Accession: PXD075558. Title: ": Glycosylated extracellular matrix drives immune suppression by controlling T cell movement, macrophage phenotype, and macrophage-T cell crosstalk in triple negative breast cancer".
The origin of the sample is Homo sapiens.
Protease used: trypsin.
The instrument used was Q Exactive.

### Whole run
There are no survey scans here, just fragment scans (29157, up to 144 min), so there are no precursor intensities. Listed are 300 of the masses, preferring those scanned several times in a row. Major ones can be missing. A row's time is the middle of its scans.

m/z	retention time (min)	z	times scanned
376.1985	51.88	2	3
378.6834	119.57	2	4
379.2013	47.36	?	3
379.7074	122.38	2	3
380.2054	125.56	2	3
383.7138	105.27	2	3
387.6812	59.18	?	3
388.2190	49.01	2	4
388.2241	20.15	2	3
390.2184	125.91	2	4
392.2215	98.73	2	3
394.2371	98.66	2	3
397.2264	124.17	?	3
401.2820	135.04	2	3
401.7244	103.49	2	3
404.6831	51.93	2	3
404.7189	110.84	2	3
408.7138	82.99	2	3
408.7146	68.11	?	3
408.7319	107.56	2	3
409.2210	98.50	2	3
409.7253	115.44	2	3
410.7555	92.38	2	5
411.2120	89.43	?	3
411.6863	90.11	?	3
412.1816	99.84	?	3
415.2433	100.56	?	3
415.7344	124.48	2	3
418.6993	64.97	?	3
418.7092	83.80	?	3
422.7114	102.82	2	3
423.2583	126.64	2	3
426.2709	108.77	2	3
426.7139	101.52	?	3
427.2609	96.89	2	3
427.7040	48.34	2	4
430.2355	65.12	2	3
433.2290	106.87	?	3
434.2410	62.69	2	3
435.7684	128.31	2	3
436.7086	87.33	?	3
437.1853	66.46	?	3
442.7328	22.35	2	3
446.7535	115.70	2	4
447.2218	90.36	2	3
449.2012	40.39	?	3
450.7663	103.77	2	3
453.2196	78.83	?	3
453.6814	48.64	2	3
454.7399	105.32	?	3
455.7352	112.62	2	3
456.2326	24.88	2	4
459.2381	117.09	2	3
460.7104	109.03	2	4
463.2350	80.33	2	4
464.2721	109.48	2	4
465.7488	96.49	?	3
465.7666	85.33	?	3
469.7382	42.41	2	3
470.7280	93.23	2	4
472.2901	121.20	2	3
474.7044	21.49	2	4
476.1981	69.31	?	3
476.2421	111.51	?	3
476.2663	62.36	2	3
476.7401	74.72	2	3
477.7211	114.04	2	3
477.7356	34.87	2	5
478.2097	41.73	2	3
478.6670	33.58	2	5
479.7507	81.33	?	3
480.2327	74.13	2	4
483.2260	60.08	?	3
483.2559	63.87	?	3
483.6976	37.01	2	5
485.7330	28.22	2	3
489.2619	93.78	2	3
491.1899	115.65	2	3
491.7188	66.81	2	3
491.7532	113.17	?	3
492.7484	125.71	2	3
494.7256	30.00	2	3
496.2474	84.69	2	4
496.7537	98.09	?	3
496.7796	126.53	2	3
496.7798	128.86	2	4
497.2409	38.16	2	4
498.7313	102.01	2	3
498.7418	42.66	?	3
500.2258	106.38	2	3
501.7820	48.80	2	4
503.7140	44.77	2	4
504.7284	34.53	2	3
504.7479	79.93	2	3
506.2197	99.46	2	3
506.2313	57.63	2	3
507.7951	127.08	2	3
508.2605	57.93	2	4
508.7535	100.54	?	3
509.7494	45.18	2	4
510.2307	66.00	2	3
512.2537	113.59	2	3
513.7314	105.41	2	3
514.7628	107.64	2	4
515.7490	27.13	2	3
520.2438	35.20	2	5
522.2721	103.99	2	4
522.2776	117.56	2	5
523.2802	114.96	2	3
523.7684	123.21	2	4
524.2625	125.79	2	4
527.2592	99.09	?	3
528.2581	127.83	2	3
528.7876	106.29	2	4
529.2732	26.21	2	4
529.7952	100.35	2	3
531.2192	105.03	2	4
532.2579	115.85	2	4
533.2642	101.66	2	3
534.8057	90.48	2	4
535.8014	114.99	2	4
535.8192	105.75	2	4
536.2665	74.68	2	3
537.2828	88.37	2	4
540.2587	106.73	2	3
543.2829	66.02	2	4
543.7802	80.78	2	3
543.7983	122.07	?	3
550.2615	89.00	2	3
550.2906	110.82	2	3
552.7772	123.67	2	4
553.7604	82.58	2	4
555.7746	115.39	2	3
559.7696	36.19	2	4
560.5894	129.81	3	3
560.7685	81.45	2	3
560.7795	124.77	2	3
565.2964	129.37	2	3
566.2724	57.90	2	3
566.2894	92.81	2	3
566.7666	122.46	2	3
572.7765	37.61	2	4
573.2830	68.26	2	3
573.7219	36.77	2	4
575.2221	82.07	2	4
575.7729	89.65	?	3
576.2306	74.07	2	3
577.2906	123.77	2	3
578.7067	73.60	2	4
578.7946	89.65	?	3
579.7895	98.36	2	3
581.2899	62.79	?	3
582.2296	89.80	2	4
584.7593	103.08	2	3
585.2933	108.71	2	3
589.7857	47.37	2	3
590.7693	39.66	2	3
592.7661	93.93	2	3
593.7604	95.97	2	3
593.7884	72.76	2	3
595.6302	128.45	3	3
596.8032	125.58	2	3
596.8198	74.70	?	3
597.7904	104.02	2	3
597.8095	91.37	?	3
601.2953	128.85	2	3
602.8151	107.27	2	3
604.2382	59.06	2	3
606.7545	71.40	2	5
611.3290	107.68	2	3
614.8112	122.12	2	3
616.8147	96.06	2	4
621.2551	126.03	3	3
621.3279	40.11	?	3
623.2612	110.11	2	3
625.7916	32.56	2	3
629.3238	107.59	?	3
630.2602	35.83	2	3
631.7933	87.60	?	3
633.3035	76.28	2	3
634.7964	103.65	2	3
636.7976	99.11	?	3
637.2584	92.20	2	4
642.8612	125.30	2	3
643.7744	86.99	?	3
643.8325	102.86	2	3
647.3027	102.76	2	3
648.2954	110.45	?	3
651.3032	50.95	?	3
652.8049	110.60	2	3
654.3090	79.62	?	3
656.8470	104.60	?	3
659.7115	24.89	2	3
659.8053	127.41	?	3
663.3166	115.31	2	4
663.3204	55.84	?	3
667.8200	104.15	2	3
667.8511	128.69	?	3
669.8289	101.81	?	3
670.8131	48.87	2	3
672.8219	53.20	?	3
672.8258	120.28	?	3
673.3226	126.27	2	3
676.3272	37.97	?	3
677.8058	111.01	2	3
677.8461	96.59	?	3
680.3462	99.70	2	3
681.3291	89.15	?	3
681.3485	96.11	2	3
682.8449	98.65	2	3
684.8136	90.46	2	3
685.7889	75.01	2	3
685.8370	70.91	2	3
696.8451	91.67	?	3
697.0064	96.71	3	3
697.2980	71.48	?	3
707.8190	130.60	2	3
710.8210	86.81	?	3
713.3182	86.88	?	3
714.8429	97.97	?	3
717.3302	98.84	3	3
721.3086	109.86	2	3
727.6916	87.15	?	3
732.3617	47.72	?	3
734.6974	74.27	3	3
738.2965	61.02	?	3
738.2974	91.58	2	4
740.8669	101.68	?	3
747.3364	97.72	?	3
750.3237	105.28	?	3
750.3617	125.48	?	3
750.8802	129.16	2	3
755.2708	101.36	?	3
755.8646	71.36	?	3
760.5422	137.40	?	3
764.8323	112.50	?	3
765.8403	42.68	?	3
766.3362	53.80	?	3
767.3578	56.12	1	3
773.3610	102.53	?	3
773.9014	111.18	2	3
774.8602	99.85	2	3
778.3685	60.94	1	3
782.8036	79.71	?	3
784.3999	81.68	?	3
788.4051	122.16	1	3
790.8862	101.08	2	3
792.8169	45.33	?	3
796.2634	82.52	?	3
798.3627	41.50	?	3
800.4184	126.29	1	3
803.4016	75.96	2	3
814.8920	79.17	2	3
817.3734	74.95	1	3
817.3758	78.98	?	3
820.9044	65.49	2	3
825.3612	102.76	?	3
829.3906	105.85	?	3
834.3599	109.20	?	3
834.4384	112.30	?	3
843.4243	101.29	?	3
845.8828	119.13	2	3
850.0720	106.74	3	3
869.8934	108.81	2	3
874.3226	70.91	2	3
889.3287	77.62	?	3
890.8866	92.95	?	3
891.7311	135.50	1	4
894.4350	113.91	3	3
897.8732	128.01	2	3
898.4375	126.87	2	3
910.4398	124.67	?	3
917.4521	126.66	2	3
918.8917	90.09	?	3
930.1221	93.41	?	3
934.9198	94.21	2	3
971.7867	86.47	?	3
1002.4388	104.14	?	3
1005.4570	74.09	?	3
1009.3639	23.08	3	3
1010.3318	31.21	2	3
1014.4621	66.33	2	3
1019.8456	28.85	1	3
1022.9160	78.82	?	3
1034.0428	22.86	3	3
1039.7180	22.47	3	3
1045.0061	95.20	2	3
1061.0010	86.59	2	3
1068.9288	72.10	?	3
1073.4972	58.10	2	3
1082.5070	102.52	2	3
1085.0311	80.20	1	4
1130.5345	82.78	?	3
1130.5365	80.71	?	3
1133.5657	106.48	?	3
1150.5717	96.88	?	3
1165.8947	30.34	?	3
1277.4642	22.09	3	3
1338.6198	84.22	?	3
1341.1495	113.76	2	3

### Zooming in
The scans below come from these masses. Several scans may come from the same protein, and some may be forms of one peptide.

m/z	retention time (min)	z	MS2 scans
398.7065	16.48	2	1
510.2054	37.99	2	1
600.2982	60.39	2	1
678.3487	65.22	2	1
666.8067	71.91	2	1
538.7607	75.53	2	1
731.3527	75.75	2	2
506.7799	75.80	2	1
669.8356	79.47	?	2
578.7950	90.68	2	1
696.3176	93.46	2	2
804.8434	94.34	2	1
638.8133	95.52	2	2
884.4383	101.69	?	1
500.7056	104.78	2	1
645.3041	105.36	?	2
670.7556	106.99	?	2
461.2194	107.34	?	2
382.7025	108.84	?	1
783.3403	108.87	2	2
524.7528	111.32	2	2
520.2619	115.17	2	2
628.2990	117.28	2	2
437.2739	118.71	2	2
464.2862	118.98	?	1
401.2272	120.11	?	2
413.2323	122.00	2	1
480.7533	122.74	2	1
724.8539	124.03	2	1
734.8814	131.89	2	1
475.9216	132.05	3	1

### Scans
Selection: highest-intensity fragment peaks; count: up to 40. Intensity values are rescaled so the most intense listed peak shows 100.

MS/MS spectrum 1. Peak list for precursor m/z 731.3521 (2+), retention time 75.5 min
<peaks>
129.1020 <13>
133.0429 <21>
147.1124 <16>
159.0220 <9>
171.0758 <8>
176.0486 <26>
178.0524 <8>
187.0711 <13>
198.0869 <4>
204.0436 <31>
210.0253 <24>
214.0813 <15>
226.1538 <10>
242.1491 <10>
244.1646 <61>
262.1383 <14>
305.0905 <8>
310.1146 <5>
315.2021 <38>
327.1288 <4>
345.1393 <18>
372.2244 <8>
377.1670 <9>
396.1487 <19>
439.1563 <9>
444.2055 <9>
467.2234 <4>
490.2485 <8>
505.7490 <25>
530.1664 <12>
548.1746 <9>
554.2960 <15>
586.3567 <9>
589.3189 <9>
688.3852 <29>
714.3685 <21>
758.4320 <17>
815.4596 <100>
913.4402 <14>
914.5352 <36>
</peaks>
Match: [+43.0058]-C[+57.0215]TGGEVGATSALAPK
ID confidence: 90%
Assigned peaks: 129.10 is y1-H2O, 133.04 is imm C(cam), 147.11 is y1, 176.05 is a1, 187.07 is internal GE, 204.04 is b1, 226.15 is y2-H2O, 244.16 is y2, 305.09 is b2, 315.20 is y3, 345.14 is internal TGGE, 530.17 is b5-H2O, 548.17 is b5, 586.36 is y6, 758.43 is y8, 815.46 is y9, 914.54 is y10

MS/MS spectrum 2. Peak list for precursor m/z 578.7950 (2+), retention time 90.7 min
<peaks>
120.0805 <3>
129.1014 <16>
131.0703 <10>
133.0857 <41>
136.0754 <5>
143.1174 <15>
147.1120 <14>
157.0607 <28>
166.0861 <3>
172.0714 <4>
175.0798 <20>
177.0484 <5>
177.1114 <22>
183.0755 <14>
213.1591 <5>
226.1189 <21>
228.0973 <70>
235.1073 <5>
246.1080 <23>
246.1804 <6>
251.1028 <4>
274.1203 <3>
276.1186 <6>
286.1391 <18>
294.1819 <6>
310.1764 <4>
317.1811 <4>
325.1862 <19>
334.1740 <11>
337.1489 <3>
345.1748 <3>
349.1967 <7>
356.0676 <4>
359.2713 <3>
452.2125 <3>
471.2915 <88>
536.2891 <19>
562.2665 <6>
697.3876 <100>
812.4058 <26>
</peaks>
Match: SSAVDPEPQVK
ID confidence: 99%
Assigned peaks: 129.10 is y1-H2O, 147.11 is y1, 157.06 is b2-H2O, 226.12 is internal PQ, 228.10 is b3-H2O, 246.11 is b3, 246.18 is y2, 286.14 is internal AVD, 317.18 is a4, 325.19 is internal PQV, 345.17 is b4, 349.20 is y6 2+, 452.21 is internal PEPQ, 471.29 is y4, 697.39 is y6, 812.41 is y7

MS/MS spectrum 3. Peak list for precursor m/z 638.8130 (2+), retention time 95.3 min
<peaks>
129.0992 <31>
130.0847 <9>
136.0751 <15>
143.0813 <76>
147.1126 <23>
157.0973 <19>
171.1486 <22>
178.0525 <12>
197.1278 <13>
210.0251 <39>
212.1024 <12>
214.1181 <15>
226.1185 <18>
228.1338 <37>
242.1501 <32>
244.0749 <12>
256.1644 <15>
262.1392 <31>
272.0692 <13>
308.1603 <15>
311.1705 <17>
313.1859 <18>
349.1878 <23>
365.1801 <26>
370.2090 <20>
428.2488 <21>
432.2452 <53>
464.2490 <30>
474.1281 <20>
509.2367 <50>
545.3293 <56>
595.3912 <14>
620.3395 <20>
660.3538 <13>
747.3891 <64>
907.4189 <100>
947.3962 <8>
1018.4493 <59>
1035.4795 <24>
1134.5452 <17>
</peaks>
Match: [+43.0058]-VVQC[+57.0215]SDLGLDK
ID confidence: 90%
Assigned peaks: 130.08 is y1-NH3, 143.08 is b1, 147.11 is y1, 228.13 is internal VQ, 242.15 is b2, 262.14 is y2, 370.21 is b3, 432.25 is y4, 509.24 is y9-H2O 2+, 545.33 is y5, 660.35 is y6, 747.39 is y7, 907.42 is y8, 1018.45 is y9-NH3, 1035.48 is y9, 1134.55 is y10

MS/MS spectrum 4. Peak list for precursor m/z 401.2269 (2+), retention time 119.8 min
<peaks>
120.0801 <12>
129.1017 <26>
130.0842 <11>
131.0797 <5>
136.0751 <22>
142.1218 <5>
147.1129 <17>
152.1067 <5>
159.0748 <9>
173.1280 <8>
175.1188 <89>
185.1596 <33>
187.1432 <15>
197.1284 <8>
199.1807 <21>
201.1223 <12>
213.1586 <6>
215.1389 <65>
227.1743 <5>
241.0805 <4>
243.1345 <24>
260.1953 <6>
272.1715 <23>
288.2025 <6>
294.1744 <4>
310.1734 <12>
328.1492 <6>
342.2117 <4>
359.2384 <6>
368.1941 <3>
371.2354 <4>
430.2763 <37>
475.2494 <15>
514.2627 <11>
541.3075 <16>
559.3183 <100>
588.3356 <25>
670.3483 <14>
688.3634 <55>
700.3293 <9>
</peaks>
Match: LEEAALR
ID confidence: 99%
Assigned peaks: 175.12 is y1, 215.14 is a2, 243.13 is b2, 288.20 is y2, 342.21 is y3-NH3, 359.24 is y3, 430.28 is y4, 541.31 is y5-H2O, 559.32 is y5, 670.35 is y6-H2O, 688.36 is y6

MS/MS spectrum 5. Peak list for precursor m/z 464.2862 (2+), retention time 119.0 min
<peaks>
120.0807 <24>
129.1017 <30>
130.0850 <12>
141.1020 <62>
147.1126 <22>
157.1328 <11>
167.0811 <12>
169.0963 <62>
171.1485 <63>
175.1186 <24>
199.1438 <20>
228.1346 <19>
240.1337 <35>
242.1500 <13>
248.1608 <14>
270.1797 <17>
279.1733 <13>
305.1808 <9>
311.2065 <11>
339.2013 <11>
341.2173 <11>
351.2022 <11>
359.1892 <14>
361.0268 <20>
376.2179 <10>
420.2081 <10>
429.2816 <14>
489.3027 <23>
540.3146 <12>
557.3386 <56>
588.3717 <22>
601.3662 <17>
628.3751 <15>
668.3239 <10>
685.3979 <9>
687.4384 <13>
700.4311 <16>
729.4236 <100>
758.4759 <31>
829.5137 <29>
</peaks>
Match: PAAVVLQTK via the M+1 peak
ID confidence: 90%
Other contenders: VVTAPATIR (5%)
More than one peptide fits the precursor and some of the fragments.
Assigned peaks for the leading candidate: 129.10 is y1-H2O, 130.09 is y1-NH3, 141.10 is a2, 147.11 is y1, 169.10 is b2, 240.13 is b3, 242.15 is internal AAV, 248.16 is y2, 270.18 is internal AVV, 311.21 is a4, 339.20 is b4, 341.22 is internal VLQ, 359.19 is y3-NH3, 376.22 is y3, 489.30 is y4, 588.37 is y5, 687.44 is y6, 758.48 is y7, 829.51 is y8

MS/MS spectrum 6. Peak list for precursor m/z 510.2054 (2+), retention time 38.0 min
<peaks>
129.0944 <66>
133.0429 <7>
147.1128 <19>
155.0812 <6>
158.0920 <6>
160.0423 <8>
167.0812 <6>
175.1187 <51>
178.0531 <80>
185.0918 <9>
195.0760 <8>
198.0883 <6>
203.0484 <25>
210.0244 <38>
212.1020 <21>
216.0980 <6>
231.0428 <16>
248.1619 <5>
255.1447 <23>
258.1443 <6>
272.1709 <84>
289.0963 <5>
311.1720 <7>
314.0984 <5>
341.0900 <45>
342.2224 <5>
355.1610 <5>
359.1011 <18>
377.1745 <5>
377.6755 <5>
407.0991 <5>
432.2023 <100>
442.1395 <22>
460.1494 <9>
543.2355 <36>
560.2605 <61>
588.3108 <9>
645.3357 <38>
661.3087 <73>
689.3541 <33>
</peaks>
Match: C[+39.9949]SQTQC[+57.0215]PR
ID confidence: 75%
Assigned peaks: 133.04 is imm C(cam), 158.09 is y1-NH3, 175.12 is y1, 198.09 is internal SQ-H2O, 203.05 is a2, 216.10 is internal SQ, 231.04 is b2, 255.14 is y2-NH3, 272.17 is y2, 289.10 is internal QC[+57.0215], 341.09 is b3-H2O, 359.10 is b3, 432.20 is y3, 442.14 is b4-H2O, 460.15 is b4, 543.24 is y4-NH3, 560.26 is y4, 661.31 is y5

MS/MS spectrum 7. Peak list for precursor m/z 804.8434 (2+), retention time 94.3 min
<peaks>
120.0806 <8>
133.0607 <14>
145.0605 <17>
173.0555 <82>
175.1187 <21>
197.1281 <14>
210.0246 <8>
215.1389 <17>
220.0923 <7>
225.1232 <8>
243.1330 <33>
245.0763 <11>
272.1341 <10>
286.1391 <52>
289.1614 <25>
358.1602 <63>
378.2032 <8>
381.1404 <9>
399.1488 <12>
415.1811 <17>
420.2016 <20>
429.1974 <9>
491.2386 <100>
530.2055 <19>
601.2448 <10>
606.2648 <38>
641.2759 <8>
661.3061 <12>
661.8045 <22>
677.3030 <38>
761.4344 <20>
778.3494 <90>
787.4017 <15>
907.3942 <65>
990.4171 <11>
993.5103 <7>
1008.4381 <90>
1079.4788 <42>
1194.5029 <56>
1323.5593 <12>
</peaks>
Match: [+43.0058]-ELEDATETADAMNR
ID confidence: 90%
Assigned peaks: 145.06 is a1, 173.06 is b1, 175.12 is y1, 215.14 is internal LE-CO, 225.12 is internal LE-H2O, 243.13 is internal LE, 245.08 is internal ED, 272.13 is y2-NH3, 286.14 is b2, 289.16 is y2, 358.16 is internal LED, 415.18 is b3, 420.20 is y3, 429.20 is internal LEDA, 491.24 is y4, 530.21 is b4, 601.24 is b5, 606.26 is y5, 677.30 is y6, 778.35 is y7, 907.39 is y8, 1008.44 is y9, 1079.48 is y10, 1194.50 is y11

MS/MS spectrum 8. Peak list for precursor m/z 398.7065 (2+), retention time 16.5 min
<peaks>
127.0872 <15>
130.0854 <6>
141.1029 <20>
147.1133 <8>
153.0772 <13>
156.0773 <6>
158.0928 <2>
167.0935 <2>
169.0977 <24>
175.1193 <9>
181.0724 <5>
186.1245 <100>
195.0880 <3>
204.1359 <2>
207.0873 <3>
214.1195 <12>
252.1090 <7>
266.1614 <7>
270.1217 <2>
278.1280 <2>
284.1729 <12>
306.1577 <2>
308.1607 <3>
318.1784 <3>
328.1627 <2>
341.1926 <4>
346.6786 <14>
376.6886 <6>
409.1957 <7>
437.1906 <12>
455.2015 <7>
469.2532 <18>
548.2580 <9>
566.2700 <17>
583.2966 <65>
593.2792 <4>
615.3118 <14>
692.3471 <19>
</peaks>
Match: NVNAGGHK
ID confidence: 99%
Assigned peaks: 130.09 is y1-NH3, 147.11 is y1, 167.09 is internal GH-CO, 186.12 is a2, 195.09 is internal GH, 214.12 is b2, 252.11 is internal GGH, 266.16 is y2-H2O, 284.17 is y2, 328.16 is b3, 341.19 is y3, 469.25 is y5, 566.27 is y6-NH3, 583.30 is y6

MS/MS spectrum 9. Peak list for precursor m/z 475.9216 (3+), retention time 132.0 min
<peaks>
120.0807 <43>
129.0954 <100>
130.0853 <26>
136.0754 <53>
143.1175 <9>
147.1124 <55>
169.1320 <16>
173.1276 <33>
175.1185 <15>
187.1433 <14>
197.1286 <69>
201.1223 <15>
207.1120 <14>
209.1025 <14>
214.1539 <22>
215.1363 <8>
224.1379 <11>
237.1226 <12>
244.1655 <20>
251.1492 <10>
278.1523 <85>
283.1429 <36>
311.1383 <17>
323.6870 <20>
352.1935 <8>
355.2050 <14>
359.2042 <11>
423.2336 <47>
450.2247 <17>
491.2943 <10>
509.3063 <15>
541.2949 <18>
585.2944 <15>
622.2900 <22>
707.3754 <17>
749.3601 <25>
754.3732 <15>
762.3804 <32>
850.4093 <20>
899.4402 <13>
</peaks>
Match: QIATLHAQVADMK
ID confidence: 90%
Assigned peaks: 130.09 is y1-NH3, 147.11 is y1, 214.15 is a2, 224.14 is b2-H2O, 278.15 is y2, 323.69 is b6-H2O 2+, 359.20 is b7-H2O 2+, 423.23 is b8-H2O 2+, 450.22 is y8 2+, 509.31 is b5-H2O, 762.38 is y7, 899.44 is y8

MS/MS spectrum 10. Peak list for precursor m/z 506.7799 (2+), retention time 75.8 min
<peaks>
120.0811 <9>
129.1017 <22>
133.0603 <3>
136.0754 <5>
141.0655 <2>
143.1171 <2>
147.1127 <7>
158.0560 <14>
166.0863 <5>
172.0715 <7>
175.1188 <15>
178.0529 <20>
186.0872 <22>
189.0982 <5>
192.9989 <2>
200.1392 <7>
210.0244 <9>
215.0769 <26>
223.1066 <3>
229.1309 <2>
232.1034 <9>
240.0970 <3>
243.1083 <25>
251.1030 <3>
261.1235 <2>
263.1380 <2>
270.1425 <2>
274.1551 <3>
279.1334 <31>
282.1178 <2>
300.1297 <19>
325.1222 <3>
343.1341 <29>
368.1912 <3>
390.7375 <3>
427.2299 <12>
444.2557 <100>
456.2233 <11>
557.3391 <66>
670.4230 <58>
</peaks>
Match: [+43.0058]-GGGQIIPTAR
ID confidence: 85%
Assigned peaks: 158.06 is b2, 175.12 is y1, 186.09 is internal GQ, 215.08 is b3, 229.13 is y2-NH3, 243.11 is internal GGQ, 270.14 is internal PTA, 325.12 is b4-H2O, 343.13 is b4, 390.74 is y7-H2O 2+, 427.23 is y4-NH3, 444.26 is y4, 456.22 is b5, 557.34 is y5, 670.42 is y6

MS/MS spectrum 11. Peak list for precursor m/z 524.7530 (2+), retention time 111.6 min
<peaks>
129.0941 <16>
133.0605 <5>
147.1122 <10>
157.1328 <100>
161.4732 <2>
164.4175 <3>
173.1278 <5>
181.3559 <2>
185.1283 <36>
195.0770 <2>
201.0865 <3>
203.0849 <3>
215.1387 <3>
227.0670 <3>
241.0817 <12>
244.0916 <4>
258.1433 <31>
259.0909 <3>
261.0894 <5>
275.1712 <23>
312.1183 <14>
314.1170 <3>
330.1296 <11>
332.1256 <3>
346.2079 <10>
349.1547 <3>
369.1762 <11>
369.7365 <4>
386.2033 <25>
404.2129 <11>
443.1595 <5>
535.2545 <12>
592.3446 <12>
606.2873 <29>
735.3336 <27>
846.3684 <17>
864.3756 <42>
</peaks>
Match: ALEEAMEQK
ID confidence: 99%
Assigned peaks: 147.11 is y1, 157.13 is a2, 185.13 is b2, 201.09 is internal EA, 203.08 is internal AM, 241.08 is internal EE-H2O, 258.14 is y2-NH3, 259.09 is internal EE, 261.09 is internal ME, 275.17 is y2, 312.12 is internal EEA-H2O, 314.12 is internal EAM-H2O, 330.13 is internal EEA, 332.13 is internal EAM, 386.20 is y3-H2O, 404.21 is y3, 535.25 is y4, 606.29 is y5, 735.33 is y6, 846.37 is y7-H2O, 864.38 is y7

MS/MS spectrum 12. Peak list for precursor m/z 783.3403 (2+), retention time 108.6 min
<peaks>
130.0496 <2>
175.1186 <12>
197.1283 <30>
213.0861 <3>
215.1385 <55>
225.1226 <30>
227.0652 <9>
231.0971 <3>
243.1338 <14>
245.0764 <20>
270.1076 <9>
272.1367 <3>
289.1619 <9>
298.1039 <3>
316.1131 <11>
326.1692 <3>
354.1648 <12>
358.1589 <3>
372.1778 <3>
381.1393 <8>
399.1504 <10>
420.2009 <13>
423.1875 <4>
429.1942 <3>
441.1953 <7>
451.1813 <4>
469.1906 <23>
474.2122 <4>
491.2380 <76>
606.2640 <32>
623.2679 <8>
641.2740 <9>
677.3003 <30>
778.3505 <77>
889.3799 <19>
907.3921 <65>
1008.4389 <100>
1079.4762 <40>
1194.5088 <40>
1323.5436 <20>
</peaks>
Against scan 7, this peptide measures about 43.01 Da lighter. Recurring here: scan 7's y4, y5, y6, y7, y8, y9, y10 and y11. Shifted by that mass: scan 7's b2 to 243.13, b3 to 372.18.
Match: ELEDATETADAMNR
ID confidence: 99%
Assigned peaks: 175.12 is y1, 213.09 is internal TE-H2O, 215.14 is a2, 225.12 is b2-H2O, 227.07 is internal ED-H2O, 231.10 is internal TE, 243.13 is b2, 245.08 is internal ED, 272.14 is y2-NH3, 289.16 is y2, 298.10 is internal EDA-H2O, 316.11 is internal EDA, 354.16 is b3-H2O, 358.16 is internal LED, 372.18 is b3, 420.20 is y3, 429.19 is internal LEDA, 469.19 is b4-H2O, 474.21 is y4-NH3, 491.24 is y4, 606.26 is y5, 641.27 is b6-H2O, 677.30 is y6, 778.35 is y7, 889.38 is b8, 907.39 is y8, 1008.44 is y9, 1079.48 is y10, 1194.51 is y11, 1323.54 is y12

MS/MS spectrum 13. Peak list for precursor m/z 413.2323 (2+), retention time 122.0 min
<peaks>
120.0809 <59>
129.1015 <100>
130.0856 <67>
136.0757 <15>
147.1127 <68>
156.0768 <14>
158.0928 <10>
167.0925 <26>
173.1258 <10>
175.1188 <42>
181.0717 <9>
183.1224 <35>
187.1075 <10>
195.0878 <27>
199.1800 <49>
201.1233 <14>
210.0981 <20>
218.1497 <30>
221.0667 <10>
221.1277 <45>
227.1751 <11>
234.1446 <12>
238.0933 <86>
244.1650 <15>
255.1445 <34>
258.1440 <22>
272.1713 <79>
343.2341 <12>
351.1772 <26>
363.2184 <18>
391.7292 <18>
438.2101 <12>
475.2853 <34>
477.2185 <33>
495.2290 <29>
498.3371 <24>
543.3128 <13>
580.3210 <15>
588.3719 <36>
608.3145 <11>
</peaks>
Match: [+43.0058]-GHLSGLAK
ID confidence: 90%
Assigned peaks: 129.10 is y1-H2O, 130.09 is y1-NH3, 147.11 is y1, 201.12 is y2-NH3, 210.10 is a2, 218.15 is y2, 238.09 is b2, 258.14 is internal LSG, 351.18 is b3, 363.22 is y7 2+, 438.21 is b4, 475.29 is y5, 477.22 is b5-H2O, 495.23 is b5, 580.32 is a6, 588.37 is y6, 608.31 is b6

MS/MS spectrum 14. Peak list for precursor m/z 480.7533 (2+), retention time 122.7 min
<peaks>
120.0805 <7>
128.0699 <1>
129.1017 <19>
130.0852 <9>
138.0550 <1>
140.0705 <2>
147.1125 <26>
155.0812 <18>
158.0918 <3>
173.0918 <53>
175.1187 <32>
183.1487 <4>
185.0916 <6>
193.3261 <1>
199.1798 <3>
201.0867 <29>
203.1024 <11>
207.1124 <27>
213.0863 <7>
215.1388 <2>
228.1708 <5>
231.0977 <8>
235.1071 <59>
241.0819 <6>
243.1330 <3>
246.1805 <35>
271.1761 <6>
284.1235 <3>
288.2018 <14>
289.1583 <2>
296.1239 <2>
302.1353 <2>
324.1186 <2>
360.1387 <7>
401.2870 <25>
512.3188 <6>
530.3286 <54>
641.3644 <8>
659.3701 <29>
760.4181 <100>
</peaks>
Match: AETEELIR
ID confidence: 99%
Assigned peaks: 158.09 is y1-NH3, 173.09 is a2, 175.12 is y1, 201.09 is b2, 203.10 is internal ET-CO, 213.09 is internal ET-H2O, 215.14 is internal EL-CO, 231.10 is internal ET, 243.13 is internal EL, 271.18 is y2-NH3, 284.12 is b3-H2O, 288.20 is y2, 302.14 is b3, 360.14 is internal ETE, 401.29 is y3, 512.32 is y4-H2O, 530.33 is y4, 641.36 is y5-H2O, 659.37 is y5, 760.42 is y6

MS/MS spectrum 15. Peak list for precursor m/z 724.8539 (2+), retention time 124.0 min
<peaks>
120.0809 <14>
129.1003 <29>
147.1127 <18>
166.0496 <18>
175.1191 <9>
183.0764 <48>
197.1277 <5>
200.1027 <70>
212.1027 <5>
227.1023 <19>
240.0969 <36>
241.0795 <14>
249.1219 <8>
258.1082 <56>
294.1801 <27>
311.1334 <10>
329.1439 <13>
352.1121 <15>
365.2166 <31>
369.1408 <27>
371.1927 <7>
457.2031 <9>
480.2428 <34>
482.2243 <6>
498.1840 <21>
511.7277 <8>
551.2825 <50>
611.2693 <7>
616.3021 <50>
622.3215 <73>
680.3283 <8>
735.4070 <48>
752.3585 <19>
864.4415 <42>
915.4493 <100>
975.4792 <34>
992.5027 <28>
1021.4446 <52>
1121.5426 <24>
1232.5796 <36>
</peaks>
Match: AQQEQELAADAFK
ID confidence: 99%
Assigned peaks: 120.08 is imm F, 129.10 is y1-H2O, 147.11 is y1, 183.08 is b2-NH3, 200.10 is b2, 240.10 is internal QE-H2O, 258.11 is internal QE, 294.18 is y2, 311.13 is b3-NH3, 329.14 is internal AADA, 365.22 is y3, 371.19 is internal QEL, 457.20 is b4, 480.24 is y4, 551.28 is y5, 616.30 is y11-H2O 2+, 622.32 is y6, 680.33 is y12-H2O 2+, 735.41 is y7, 864.44 is y8, 975.48 is y9-NH3, 992.50 is y9, 1121.54 is y10, 1232.58 is y11-NH3

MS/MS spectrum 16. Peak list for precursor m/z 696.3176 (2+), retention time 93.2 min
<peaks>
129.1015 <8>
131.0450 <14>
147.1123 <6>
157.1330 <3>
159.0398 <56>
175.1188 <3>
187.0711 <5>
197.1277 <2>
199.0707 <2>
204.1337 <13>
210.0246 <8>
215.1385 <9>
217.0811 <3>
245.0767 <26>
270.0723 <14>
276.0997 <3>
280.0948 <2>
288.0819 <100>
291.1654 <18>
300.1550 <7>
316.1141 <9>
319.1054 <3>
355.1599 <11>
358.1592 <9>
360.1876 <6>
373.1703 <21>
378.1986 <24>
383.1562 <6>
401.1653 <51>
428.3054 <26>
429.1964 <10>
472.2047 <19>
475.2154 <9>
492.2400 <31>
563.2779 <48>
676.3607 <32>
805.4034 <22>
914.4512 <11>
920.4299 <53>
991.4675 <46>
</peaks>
Match: [+43.0058]-DELADEIANSSGK
ID confidence: 90%
Assigned peaks: 129.10 is y1-H2O, 131.05 is a1, 147.11 is y1, 159.04 is b1, 187.07 is internal AD, 204.13 is y2, 217.08 is internal DE-CO, 245.08 is internal DE, 270.07 is b2-H2O, 288.08 is b2, 291.17 is y3, 300.16 is internal LAD, 316.11 is internal ADE, 358.16 is internal DEI, 360.19 is y4-H2O, 373.17 is a3, 378.20 is y4, 383.16 is b3-H2O, 401.17 is b3, 429.20 is internal ELAD, 472.20 is b4, 475.22 is y5-NH3, 492.24 is y5, 563.28 is y6, 676.36 is y7, 805.40 is y8, 920.43 is y9, 991.47 is y10

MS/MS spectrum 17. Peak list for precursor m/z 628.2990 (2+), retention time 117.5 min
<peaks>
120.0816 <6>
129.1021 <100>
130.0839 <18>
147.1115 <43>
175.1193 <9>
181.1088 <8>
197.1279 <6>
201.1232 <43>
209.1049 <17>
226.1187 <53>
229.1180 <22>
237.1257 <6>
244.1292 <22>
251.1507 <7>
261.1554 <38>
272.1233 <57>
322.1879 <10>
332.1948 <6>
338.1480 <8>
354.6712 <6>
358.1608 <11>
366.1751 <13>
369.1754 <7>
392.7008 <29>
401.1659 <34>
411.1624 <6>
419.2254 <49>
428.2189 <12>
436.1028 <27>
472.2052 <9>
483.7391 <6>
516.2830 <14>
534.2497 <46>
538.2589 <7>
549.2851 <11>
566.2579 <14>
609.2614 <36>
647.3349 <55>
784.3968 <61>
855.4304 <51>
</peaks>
Match: [+43.0058]-DLEAHIDSANK
ID confidence: 90%
Assigned peaks: 129.10 is y1-H2O, 130.08 is y1-NH3, 147.11 is y1, 181.11 is internal AH-CO, 201.12 is internal ID-CO, 209.10 is internal AH, 229.12 is internal ID, 244.13 is a2, 251.15 is internal HI, 261.16 is y2, 272.12 is b2, 322.19 is internal AHI, 332.19 is y3, 338.15 is internal EAH, 366.18 is internal HID, 392.70 is y7 2+, 401.17 is b3, 419.23 is y4, 428.22 is y8 2+, 472.21 is b4, 483.74 is y9-H2O 2+, 534.25 is y5, 549.29 is y10 2+, 609.26 is b5, 647.33 is y6, 784.40 is y7, 855.43 is y8

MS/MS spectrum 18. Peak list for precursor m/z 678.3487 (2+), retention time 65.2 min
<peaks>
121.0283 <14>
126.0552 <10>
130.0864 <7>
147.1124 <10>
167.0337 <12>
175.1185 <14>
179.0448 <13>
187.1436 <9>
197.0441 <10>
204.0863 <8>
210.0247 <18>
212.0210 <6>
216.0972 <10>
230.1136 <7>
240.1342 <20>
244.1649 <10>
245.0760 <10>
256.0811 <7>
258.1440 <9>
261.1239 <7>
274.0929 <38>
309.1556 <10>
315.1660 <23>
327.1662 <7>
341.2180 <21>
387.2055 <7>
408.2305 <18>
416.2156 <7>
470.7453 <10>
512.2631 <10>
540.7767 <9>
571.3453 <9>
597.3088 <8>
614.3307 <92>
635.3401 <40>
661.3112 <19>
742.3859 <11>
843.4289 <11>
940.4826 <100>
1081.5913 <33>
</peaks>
Match: [+43.0058]-TLGTPTQPGSTPR
ID confidence: 90%
Assigned peaks: 175.12 is y1, 230.11 is internal TQ, 240.13 is b2-H2O, 258.14 is b2, 309.16 is internal PTQ-H2O, 315.17 is b3, 327.17 is internal PTQ, 416.22 is b4, 470.75 is y9 2+, 512.26 is y10-H2O 2+, 540.78 is y11-H2O 2+, 614.33 is y6, 843.43 is y8, 940.48 is y9

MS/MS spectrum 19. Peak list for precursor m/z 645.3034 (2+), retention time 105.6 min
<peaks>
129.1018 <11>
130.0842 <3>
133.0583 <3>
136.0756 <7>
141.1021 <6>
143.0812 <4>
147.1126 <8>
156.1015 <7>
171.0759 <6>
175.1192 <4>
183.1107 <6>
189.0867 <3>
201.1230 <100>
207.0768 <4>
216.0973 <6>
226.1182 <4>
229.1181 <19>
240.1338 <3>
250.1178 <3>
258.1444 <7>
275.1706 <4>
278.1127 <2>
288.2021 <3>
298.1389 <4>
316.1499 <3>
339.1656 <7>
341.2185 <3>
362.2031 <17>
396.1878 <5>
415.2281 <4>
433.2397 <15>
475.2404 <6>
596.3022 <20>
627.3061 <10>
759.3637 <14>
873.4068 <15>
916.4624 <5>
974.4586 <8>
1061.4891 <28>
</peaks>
Match: DISTNYYASQK
ID confidence: 99%
Assigned peaks: 129.10 is y1-H2O, 130.08 is y1-NH3, 136.08 is imm Y, 147.11 is y1, 171.08 is internal ST-H2O, 189.09 is internal ST, 201.12 is a2, 216.10 is internal TN, 229.12 is b2, 250.12 is internal NY-CO, 258.14 is y2-NH3, 275.17 is y2, 278.11 is internal NY, 298.14 is b3-H2O, 316.15 is b3, 362.20 is y3, 415.23 is y4-H2O, 433.24 is y4, 596.30 is y5, 759.36 is y6, 873.41 is y7, 974.46 is y8, 1061.49 is y9

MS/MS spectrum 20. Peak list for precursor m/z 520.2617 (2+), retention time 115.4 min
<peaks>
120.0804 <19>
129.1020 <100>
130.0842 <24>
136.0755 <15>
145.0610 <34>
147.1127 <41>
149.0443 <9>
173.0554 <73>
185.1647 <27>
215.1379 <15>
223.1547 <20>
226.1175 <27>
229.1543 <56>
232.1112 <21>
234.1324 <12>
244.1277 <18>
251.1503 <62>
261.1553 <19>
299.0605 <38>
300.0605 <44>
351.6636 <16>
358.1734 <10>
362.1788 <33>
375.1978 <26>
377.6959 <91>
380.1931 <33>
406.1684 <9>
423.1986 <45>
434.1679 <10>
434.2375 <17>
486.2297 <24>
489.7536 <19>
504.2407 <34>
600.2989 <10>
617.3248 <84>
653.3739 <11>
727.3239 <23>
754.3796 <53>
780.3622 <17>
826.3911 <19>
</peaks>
Match: [+43.0058]-EIHLENNK
ID confidence: 90%
Assigned peaks: 129.10 is y1-H2O, 130.08 is y1-NH3, 145.06 is a1, 147.11 is y1, 173.06 is b1, 223.15 is internal IH-CO, 244.13 is y2-NH3, 251.15 is internal IH, 261.16 is y2, 358.17 is y3-NH3, 362.18 is internal HLE-H2O, 375.20 is y3, 377.70 is y6 2+, 380.19 is internal HLE, 423.20 is b3, 434.24 is y7 2+, 486.23 is y4-H2O, 504.24 is y4, 600.30 is y5-NH3, 617.32 is y5, 754.38 is y6

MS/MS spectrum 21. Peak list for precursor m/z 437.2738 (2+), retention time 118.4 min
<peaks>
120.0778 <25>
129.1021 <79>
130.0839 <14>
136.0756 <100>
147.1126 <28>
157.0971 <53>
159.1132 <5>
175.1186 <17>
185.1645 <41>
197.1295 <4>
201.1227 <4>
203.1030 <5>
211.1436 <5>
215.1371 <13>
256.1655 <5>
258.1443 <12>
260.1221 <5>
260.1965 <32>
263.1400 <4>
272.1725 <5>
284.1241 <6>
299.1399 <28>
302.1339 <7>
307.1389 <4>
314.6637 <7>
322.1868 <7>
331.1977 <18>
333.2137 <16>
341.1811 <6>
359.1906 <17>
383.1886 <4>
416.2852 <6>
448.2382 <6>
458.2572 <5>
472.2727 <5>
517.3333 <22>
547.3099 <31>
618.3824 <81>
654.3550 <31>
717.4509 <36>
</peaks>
Match: [+43.0058]-LVTTGVLK
ID confidence: 90%
Assigned peaks: 129.10 is a1, 130.08 is y1-NH3, 147.11 is y1, 157.10 is b1, 201.12 is internal VT, 203.10 is internal TT, 256.17 is b2, 258.14 is internal TGV, 260.12 is internal TTG, 260.20 is y2, 359.19 is internal VTTG, 416.29 is y4, 458.26 is b4, 517.33 is y5, 618.38 is y6, 717.45 is y7

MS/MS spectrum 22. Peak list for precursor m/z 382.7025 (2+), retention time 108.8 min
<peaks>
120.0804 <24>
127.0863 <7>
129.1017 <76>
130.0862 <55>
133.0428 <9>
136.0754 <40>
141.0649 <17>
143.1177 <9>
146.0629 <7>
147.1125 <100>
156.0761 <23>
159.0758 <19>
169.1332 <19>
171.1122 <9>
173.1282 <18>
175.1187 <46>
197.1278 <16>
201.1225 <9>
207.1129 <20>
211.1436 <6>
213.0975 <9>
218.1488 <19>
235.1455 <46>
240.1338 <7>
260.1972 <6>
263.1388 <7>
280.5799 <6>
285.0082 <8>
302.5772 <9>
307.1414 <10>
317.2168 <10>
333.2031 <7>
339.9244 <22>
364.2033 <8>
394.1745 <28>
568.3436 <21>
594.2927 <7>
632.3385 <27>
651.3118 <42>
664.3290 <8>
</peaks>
Match: LGSISC[+57.0215]K
ID confidence: 99%
Assigned peaks: 129.10 is y1-H2O, 130.09 is y1-NH3, 133.04 is imm C(cam), 143.12 is a2, 147.11 is y1, 171.11 is b2, 240.13 is b3-H2O, 307.14 is y2, 394.17 is y3, 594.29 is y5, 651.31 is y6

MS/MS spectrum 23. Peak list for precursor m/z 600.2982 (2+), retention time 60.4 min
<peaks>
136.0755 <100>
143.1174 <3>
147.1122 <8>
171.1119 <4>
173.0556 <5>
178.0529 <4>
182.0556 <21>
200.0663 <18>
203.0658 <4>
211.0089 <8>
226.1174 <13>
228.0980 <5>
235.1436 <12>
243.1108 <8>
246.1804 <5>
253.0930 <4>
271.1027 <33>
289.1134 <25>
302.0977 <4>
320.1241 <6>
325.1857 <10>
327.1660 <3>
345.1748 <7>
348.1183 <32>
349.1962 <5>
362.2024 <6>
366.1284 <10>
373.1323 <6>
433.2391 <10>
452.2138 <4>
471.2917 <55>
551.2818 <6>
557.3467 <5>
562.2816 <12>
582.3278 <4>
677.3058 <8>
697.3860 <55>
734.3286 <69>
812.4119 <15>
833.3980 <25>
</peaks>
Compared with scan 2, the neutral mass is about 43.01 Da heavier. The peaks in common include that scan's y1, y2, y4, y6, y6 2+ and y7. Moved by the same mass: scan 2's b3 to 289.11.
Match: [+43.0058]-SSAVDPEPQVK
ID confidence: 90%
Assigned peaks: 147.11 is y1, 200.07 is b2-H2O, 246.18 is y2, 271.10 is b3-H2O, 289.11 is b3, 325.19 is internal PQV, 349.20 is y6 2+, 452.21 is internal PEPQ, 471.29 is y4, 551.28 is internal PEPQV, 582.33 is y5-H2O, 697.39 is y6, 812.41 is y7

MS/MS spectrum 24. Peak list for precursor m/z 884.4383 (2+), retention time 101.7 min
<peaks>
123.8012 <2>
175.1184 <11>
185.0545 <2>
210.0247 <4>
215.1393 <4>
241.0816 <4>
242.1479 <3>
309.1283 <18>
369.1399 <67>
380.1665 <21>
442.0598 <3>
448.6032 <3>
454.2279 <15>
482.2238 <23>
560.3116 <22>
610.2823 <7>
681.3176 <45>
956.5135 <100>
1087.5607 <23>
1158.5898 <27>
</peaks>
Match: [-17.0265]-QEQIQAMPLADSQAVR
ID confidence: 99%
Assigned peaks: 175.12 is y1, 241.08 is b2, 242.15 is internal QI, 369.14 is b3, 454.23 is a4, 482.22 is b4, 560.31 is y5, 610.28 is b5, 681.32 is b6, 956.51 is y9, 1087.56 is y10, 1158.59 is y11

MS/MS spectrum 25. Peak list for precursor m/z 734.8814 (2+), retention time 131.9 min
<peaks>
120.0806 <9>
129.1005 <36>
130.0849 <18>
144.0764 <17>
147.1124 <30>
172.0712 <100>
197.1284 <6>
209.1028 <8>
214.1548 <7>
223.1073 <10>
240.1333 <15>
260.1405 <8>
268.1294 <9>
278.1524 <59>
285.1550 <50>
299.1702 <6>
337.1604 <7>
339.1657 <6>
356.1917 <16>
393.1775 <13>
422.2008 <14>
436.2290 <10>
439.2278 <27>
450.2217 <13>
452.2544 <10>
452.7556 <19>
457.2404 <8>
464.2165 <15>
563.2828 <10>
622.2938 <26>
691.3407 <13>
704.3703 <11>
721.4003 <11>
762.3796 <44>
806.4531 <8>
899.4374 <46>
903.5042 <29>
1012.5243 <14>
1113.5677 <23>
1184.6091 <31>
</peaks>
Compared with scan 9, the neutral mass is about 43.01 Da heavier. Shared peaks include that scan's y1, y2, y7, y8 and y8 2+.
Match: [+43.0058]-QIATLHAQVADMK
ID confidence: 90%
Assigned peaks: 129.10 is y1-H2O, 130.08 is y1-NH3, 144.08 is a1, 147.11 is y1, 172.07 is b1, 209.10 is internal HA, 260.14 is y2-H2O, 268.13 is b2-NH3, 278.15 is y2, 285.16 is b2, 299.17 is internal AQV, 337.16 is internal HAQ, 339.17 is b3-NH3, 356.19 is b3, 393.18 is y3, 436.23 is internal HAQV, 439.23 is b4-H2O, 450.22 is y8 2+, 457.24 is b4, 464.22 is y4, 563.28 is y5, 691.34 is y6, 762.38 is y7, 899.44 is y8, 1012.52 is y9, 1113.57 is y10, 1184.61 is y11

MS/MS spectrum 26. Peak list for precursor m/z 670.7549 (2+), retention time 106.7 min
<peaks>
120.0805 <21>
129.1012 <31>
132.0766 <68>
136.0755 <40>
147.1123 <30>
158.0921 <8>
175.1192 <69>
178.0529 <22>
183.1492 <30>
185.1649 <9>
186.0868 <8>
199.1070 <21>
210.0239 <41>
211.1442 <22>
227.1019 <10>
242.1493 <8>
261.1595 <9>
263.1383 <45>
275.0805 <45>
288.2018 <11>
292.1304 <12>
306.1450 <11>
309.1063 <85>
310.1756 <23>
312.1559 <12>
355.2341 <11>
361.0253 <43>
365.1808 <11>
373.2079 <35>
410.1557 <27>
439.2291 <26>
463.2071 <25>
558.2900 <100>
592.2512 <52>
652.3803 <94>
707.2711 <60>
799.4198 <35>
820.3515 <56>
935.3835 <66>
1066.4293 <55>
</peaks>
Match: NC[+57.0215]MDIDEC[+57.0215]QR
ID confidence: 99%
Assigned peaks: 158.09 is y1-NH3, 175.12 is y1, 275.08 is b2, 463.21 is y3, 592.25 is y4, 707.27 is y5, 820.35 is y6, 935.38 is y7, 1066.43 is y8

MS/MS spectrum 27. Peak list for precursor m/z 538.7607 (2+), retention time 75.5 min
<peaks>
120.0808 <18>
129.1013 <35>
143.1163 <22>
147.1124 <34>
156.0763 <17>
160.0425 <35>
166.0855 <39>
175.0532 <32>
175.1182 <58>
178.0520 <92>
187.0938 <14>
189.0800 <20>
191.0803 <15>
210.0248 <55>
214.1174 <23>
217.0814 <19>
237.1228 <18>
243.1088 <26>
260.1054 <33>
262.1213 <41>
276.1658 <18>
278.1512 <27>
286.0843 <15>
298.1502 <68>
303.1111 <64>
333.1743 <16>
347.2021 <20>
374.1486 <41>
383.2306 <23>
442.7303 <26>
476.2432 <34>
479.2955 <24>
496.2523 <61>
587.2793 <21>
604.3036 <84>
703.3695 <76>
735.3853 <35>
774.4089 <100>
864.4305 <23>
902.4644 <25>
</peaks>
Match: [+43.0058]-MQAVQEATR
ID confidence: 85%
Assigned peaks: 175.05 is b1, 175.12 is y1, 276.17 is y2, 286.08 is b2-NH3, 303.11 is b2, 347.20 is y3, 374.15 is b3, 442.73 is y8-H2O 2+, 476.24 is y4, 587.28 is y5-NH3, 604.30 is y5, 703.37 is y6, 774.41 is y7, 902.46 is y8

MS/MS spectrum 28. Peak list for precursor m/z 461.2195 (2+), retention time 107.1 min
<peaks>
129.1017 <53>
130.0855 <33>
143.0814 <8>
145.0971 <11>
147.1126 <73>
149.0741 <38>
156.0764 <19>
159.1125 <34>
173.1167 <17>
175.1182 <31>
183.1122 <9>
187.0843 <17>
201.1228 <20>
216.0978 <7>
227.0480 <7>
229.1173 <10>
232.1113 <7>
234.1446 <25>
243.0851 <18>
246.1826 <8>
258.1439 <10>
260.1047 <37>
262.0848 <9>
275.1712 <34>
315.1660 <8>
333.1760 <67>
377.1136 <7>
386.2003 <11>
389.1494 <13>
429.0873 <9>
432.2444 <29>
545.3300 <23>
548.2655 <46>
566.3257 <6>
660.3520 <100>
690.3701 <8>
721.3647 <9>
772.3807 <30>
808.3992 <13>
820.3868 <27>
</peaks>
Match: TC[+57.0215]DLVGEK
ID confidence: 99%
Assigned peaks: 129.10 is y1-H2O, 130.09 is y1-NH3, 147.11 is y1, 201.12 is internal DL-CO, 229.12 is internal DL, 258.14 is y2-H2O, 262.08 is b2, 315.17 is y3-H2O, 333.18 is y3, 377.11 is b3, 389.15 is internal C[+57.0215]DL, 432.24 is y4, 545.33 is y5, 660.35 is y6, 820.39 is y7

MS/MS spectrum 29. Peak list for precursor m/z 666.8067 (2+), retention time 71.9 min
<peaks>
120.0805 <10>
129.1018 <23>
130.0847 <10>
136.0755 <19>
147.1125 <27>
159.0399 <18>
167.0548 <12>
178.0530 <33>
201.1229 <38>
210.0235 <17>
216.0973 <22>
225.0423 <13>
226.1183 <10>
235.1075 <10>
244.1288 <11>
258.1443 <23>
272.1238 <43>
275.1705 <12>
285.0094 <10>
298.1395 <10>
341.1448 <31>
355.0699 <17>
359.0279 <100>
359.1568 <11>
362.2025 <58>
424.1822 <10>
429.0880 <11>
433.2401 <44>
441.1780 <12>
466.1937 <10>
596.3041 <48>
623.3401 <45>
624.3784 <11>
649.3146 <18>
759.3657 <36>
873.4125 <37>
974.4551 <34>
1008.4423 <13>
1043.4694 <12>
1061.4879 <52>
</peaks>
Compared with scan 19, the neutral mass is about 43.01 Da heavier. Shared peaks include scan 19's y2, y3, y4, y5, y6, y7, y8 and y9. Shifted by that mass: that scan's b2 to 272.12, b3 to 359.16.
Match: [+43.0058]-DISTNYYASQK
ID confidence: 85%
Assigned peaks: 129.10 is y1-H2O, 130.08 is y1-NH3, 136.08 is imm Y, 147.11 is y1, 159.04 is b1, 201.12 is internal IS, 216.10 is internal TN, 235.11 is internal YA, 244.13 is a2, 258.14 is y2-NH3, 272.12 is b2, 275.17 is y2, 341.14 is b3-H2O, 359.16 is b3, 362.20 is y3, 433.24 is y4, 441.18 is internal NYY, 466.19 is internal STNY, 596.30 is y5, 759.37 is y6, 873.41 is y7, 974.46 is y8, 1043.47 is y9-H2O, 1061.49 is y9

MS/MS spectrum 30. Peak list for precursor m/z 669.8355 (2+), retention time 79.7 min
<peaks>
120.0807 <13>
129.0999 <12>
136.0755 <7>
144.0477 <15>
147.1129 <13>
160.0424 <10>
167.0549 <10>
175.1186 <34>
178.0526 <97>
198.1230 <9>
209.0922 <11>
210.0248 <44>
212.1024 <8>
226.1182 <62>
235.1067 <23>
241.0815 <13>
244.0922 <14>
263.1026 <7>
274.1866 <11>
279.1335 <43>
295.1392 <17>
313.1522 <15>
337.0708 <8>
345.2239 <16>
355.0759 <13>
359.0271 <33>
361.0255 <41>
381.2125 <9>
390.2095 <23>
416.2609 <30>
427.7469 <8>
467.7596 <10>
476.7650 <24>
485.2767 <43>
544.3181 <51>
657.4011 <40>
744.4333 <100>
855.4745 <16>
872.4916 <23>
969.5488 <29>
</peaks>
Match: [-17.0265]-QEEPQSLQAAVR
ID confidence: 99%
Assigned peaks: 175.12 is y1, 198.12 is internal PQ-CO, 226.12 is internal PQ, 241.08 is b2, 274.19 is y2, 295.14 is internal PQS-H2O, 313.15 is internal PQS, 345.22 is y3, 416.26 is y4, 427.75 is y8-H2O 2+, 476.77 is y9-NH3 2+, 485.28 is y9 2+, 544.32 is y5, 657.40 is y6, 744.43 is y7, 855.47 is y8-NH3, 872.49 is y8, 969.55 is y9

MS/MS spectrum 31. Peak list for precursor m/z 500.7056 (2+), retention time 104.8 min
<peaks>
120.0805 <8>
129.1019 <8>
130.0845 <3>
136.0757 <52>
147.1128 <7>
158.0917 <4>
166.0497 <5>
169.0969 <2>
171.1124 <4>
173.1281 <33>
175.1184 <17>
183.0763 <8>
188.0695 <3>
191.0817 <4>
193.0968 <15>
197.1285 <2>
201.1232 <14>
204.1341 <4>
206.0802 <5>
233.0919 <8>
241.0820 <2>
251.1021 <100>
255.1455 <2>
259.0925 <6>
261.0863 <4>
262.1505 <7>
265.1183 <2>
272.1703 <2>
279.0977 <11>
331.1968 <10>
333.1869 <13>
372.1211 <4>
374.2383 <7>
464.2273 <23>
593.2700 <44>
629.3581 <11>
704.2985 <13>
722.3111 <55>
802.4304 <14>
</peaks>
Match: DYEEMASR
ID confidence: 99%
Assigned peaks: 136.08 is imm Y, 158.09 is y1-NH3, 175.12 is y1, 241.08 is internal EE-H2O, 251.10 is a2, 259.09 is internal EE, 261.09 is b2-H2O, 262.15 is y2, 279.10 is b2, 333.19 is y3, 464.23 is y4, 593.27 is y5, 704.30 is y6-H2O, 722.31 is y6

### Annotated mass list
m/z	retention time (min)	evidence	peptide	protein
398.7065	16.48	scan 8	NVNAGGHK	VDAC1
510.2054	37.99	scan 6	C[+39.9949]SQTQC[+57.0215]PR (uncertain)	PML, if the peptide is right
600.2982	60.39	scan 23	[+43.0058]-SSAVDPEPQVK	HP1BP3
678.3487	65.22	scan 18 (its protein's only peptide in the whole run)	[+43.0058]-TLGTPTQPGSTPR	NUP35 (rests on one peptide)
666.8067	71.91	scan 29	[+43.0058]-DISTNYYASQK	HSP90B1
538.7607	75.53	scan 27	[+43.0058]-MQAVQEATR	PLEC
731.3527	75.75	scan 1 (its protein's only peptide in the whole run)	[+43.0058]-C[+57.0215]TGGEVGATSALAPK	RPL12 (rests on one peptide)
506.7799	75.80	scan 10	[+43.0058]-GGGQIIPTAR	EEF2 (or a close relative)
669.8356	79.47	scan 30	[-17.0265]-QEEPQSLQAAVR	PML
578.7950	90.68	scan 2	SSAVDPEPQVK	HP1BP3
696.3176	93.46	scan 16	[+43.0058]-DELADEIANSSGK	MYH9
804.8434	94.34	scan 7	[+43.0058]-ELEDATETADAMNR	MYH9
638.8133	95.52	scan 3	[+43.0058]-VVQC[+57.0215]SDLGLDK	DCN
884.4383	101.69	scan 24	[-17.0265]-QEQIQAMPLADSQAVR	PLEC
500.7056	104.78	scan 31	DYEEMASR	PML
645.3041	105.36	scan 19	DISTNYYASQK	HSP90B1
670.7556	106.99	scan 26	NC[+57.0215]MDIDEC[+57.0215]QR	FBN1
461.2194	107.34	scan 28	TC[+57.0215]DLVGEK	M6PR
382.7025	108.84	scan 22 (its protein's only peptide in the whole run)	LGSISC[+57.0215]K	YARS1 (rests on one peptide)
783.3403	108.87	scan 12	ELEDATETADAMNR	MYH9
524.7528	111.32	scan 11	ALEEAMEQK	MYH9
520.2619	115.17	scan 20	[+43.0058]-EIHLENNK	ASPN
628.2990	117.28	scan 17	[+43.0058]-DLEAHIDSANK	MYH9
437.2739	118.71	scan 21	[+43.0058]-LVTTGVLK	H1-0
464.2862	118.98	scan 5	PAAVVLQTK via the M+1 peak	GANAB
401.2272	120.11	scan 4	LEEAALR	CCDC47 (or a close relative)
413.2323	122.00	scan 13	[+43.0058]-GHLSGLAK	PLEC
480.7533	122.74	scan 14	AETEELIR	PML
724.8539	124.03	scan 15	AQQEQELAADAFK	PRKCSH
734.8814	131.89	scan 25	[+43.0058]-QIATLHAQVADMK	MYH9
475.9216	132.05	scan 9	QIATLHAQVADMK	MYH9

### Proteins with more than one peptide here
- Scans 7, 9, 11, 12, 16, 17 and 25: 5 peptides of Myosin-9 (MYH9, P35579). These scans cover residues 1358-1370, 1484-1492, 1621-1631, 1704-1716 and 1899-1912 of its 1960 residues.
- Scans 13, 24 and 27: 3 peptides of Plectin (PLEC, Q15149). These scans cover residues 916-923, 1367-1382 and 2453-2461 of its 4684 residues.
- Scans 14, 30 and 31: 3 peptides of Protein PML (PML, P29590). These scans cover residues 273-280, 308-315 and 361-372 of its 882 residues. Scan 6 may belong here too.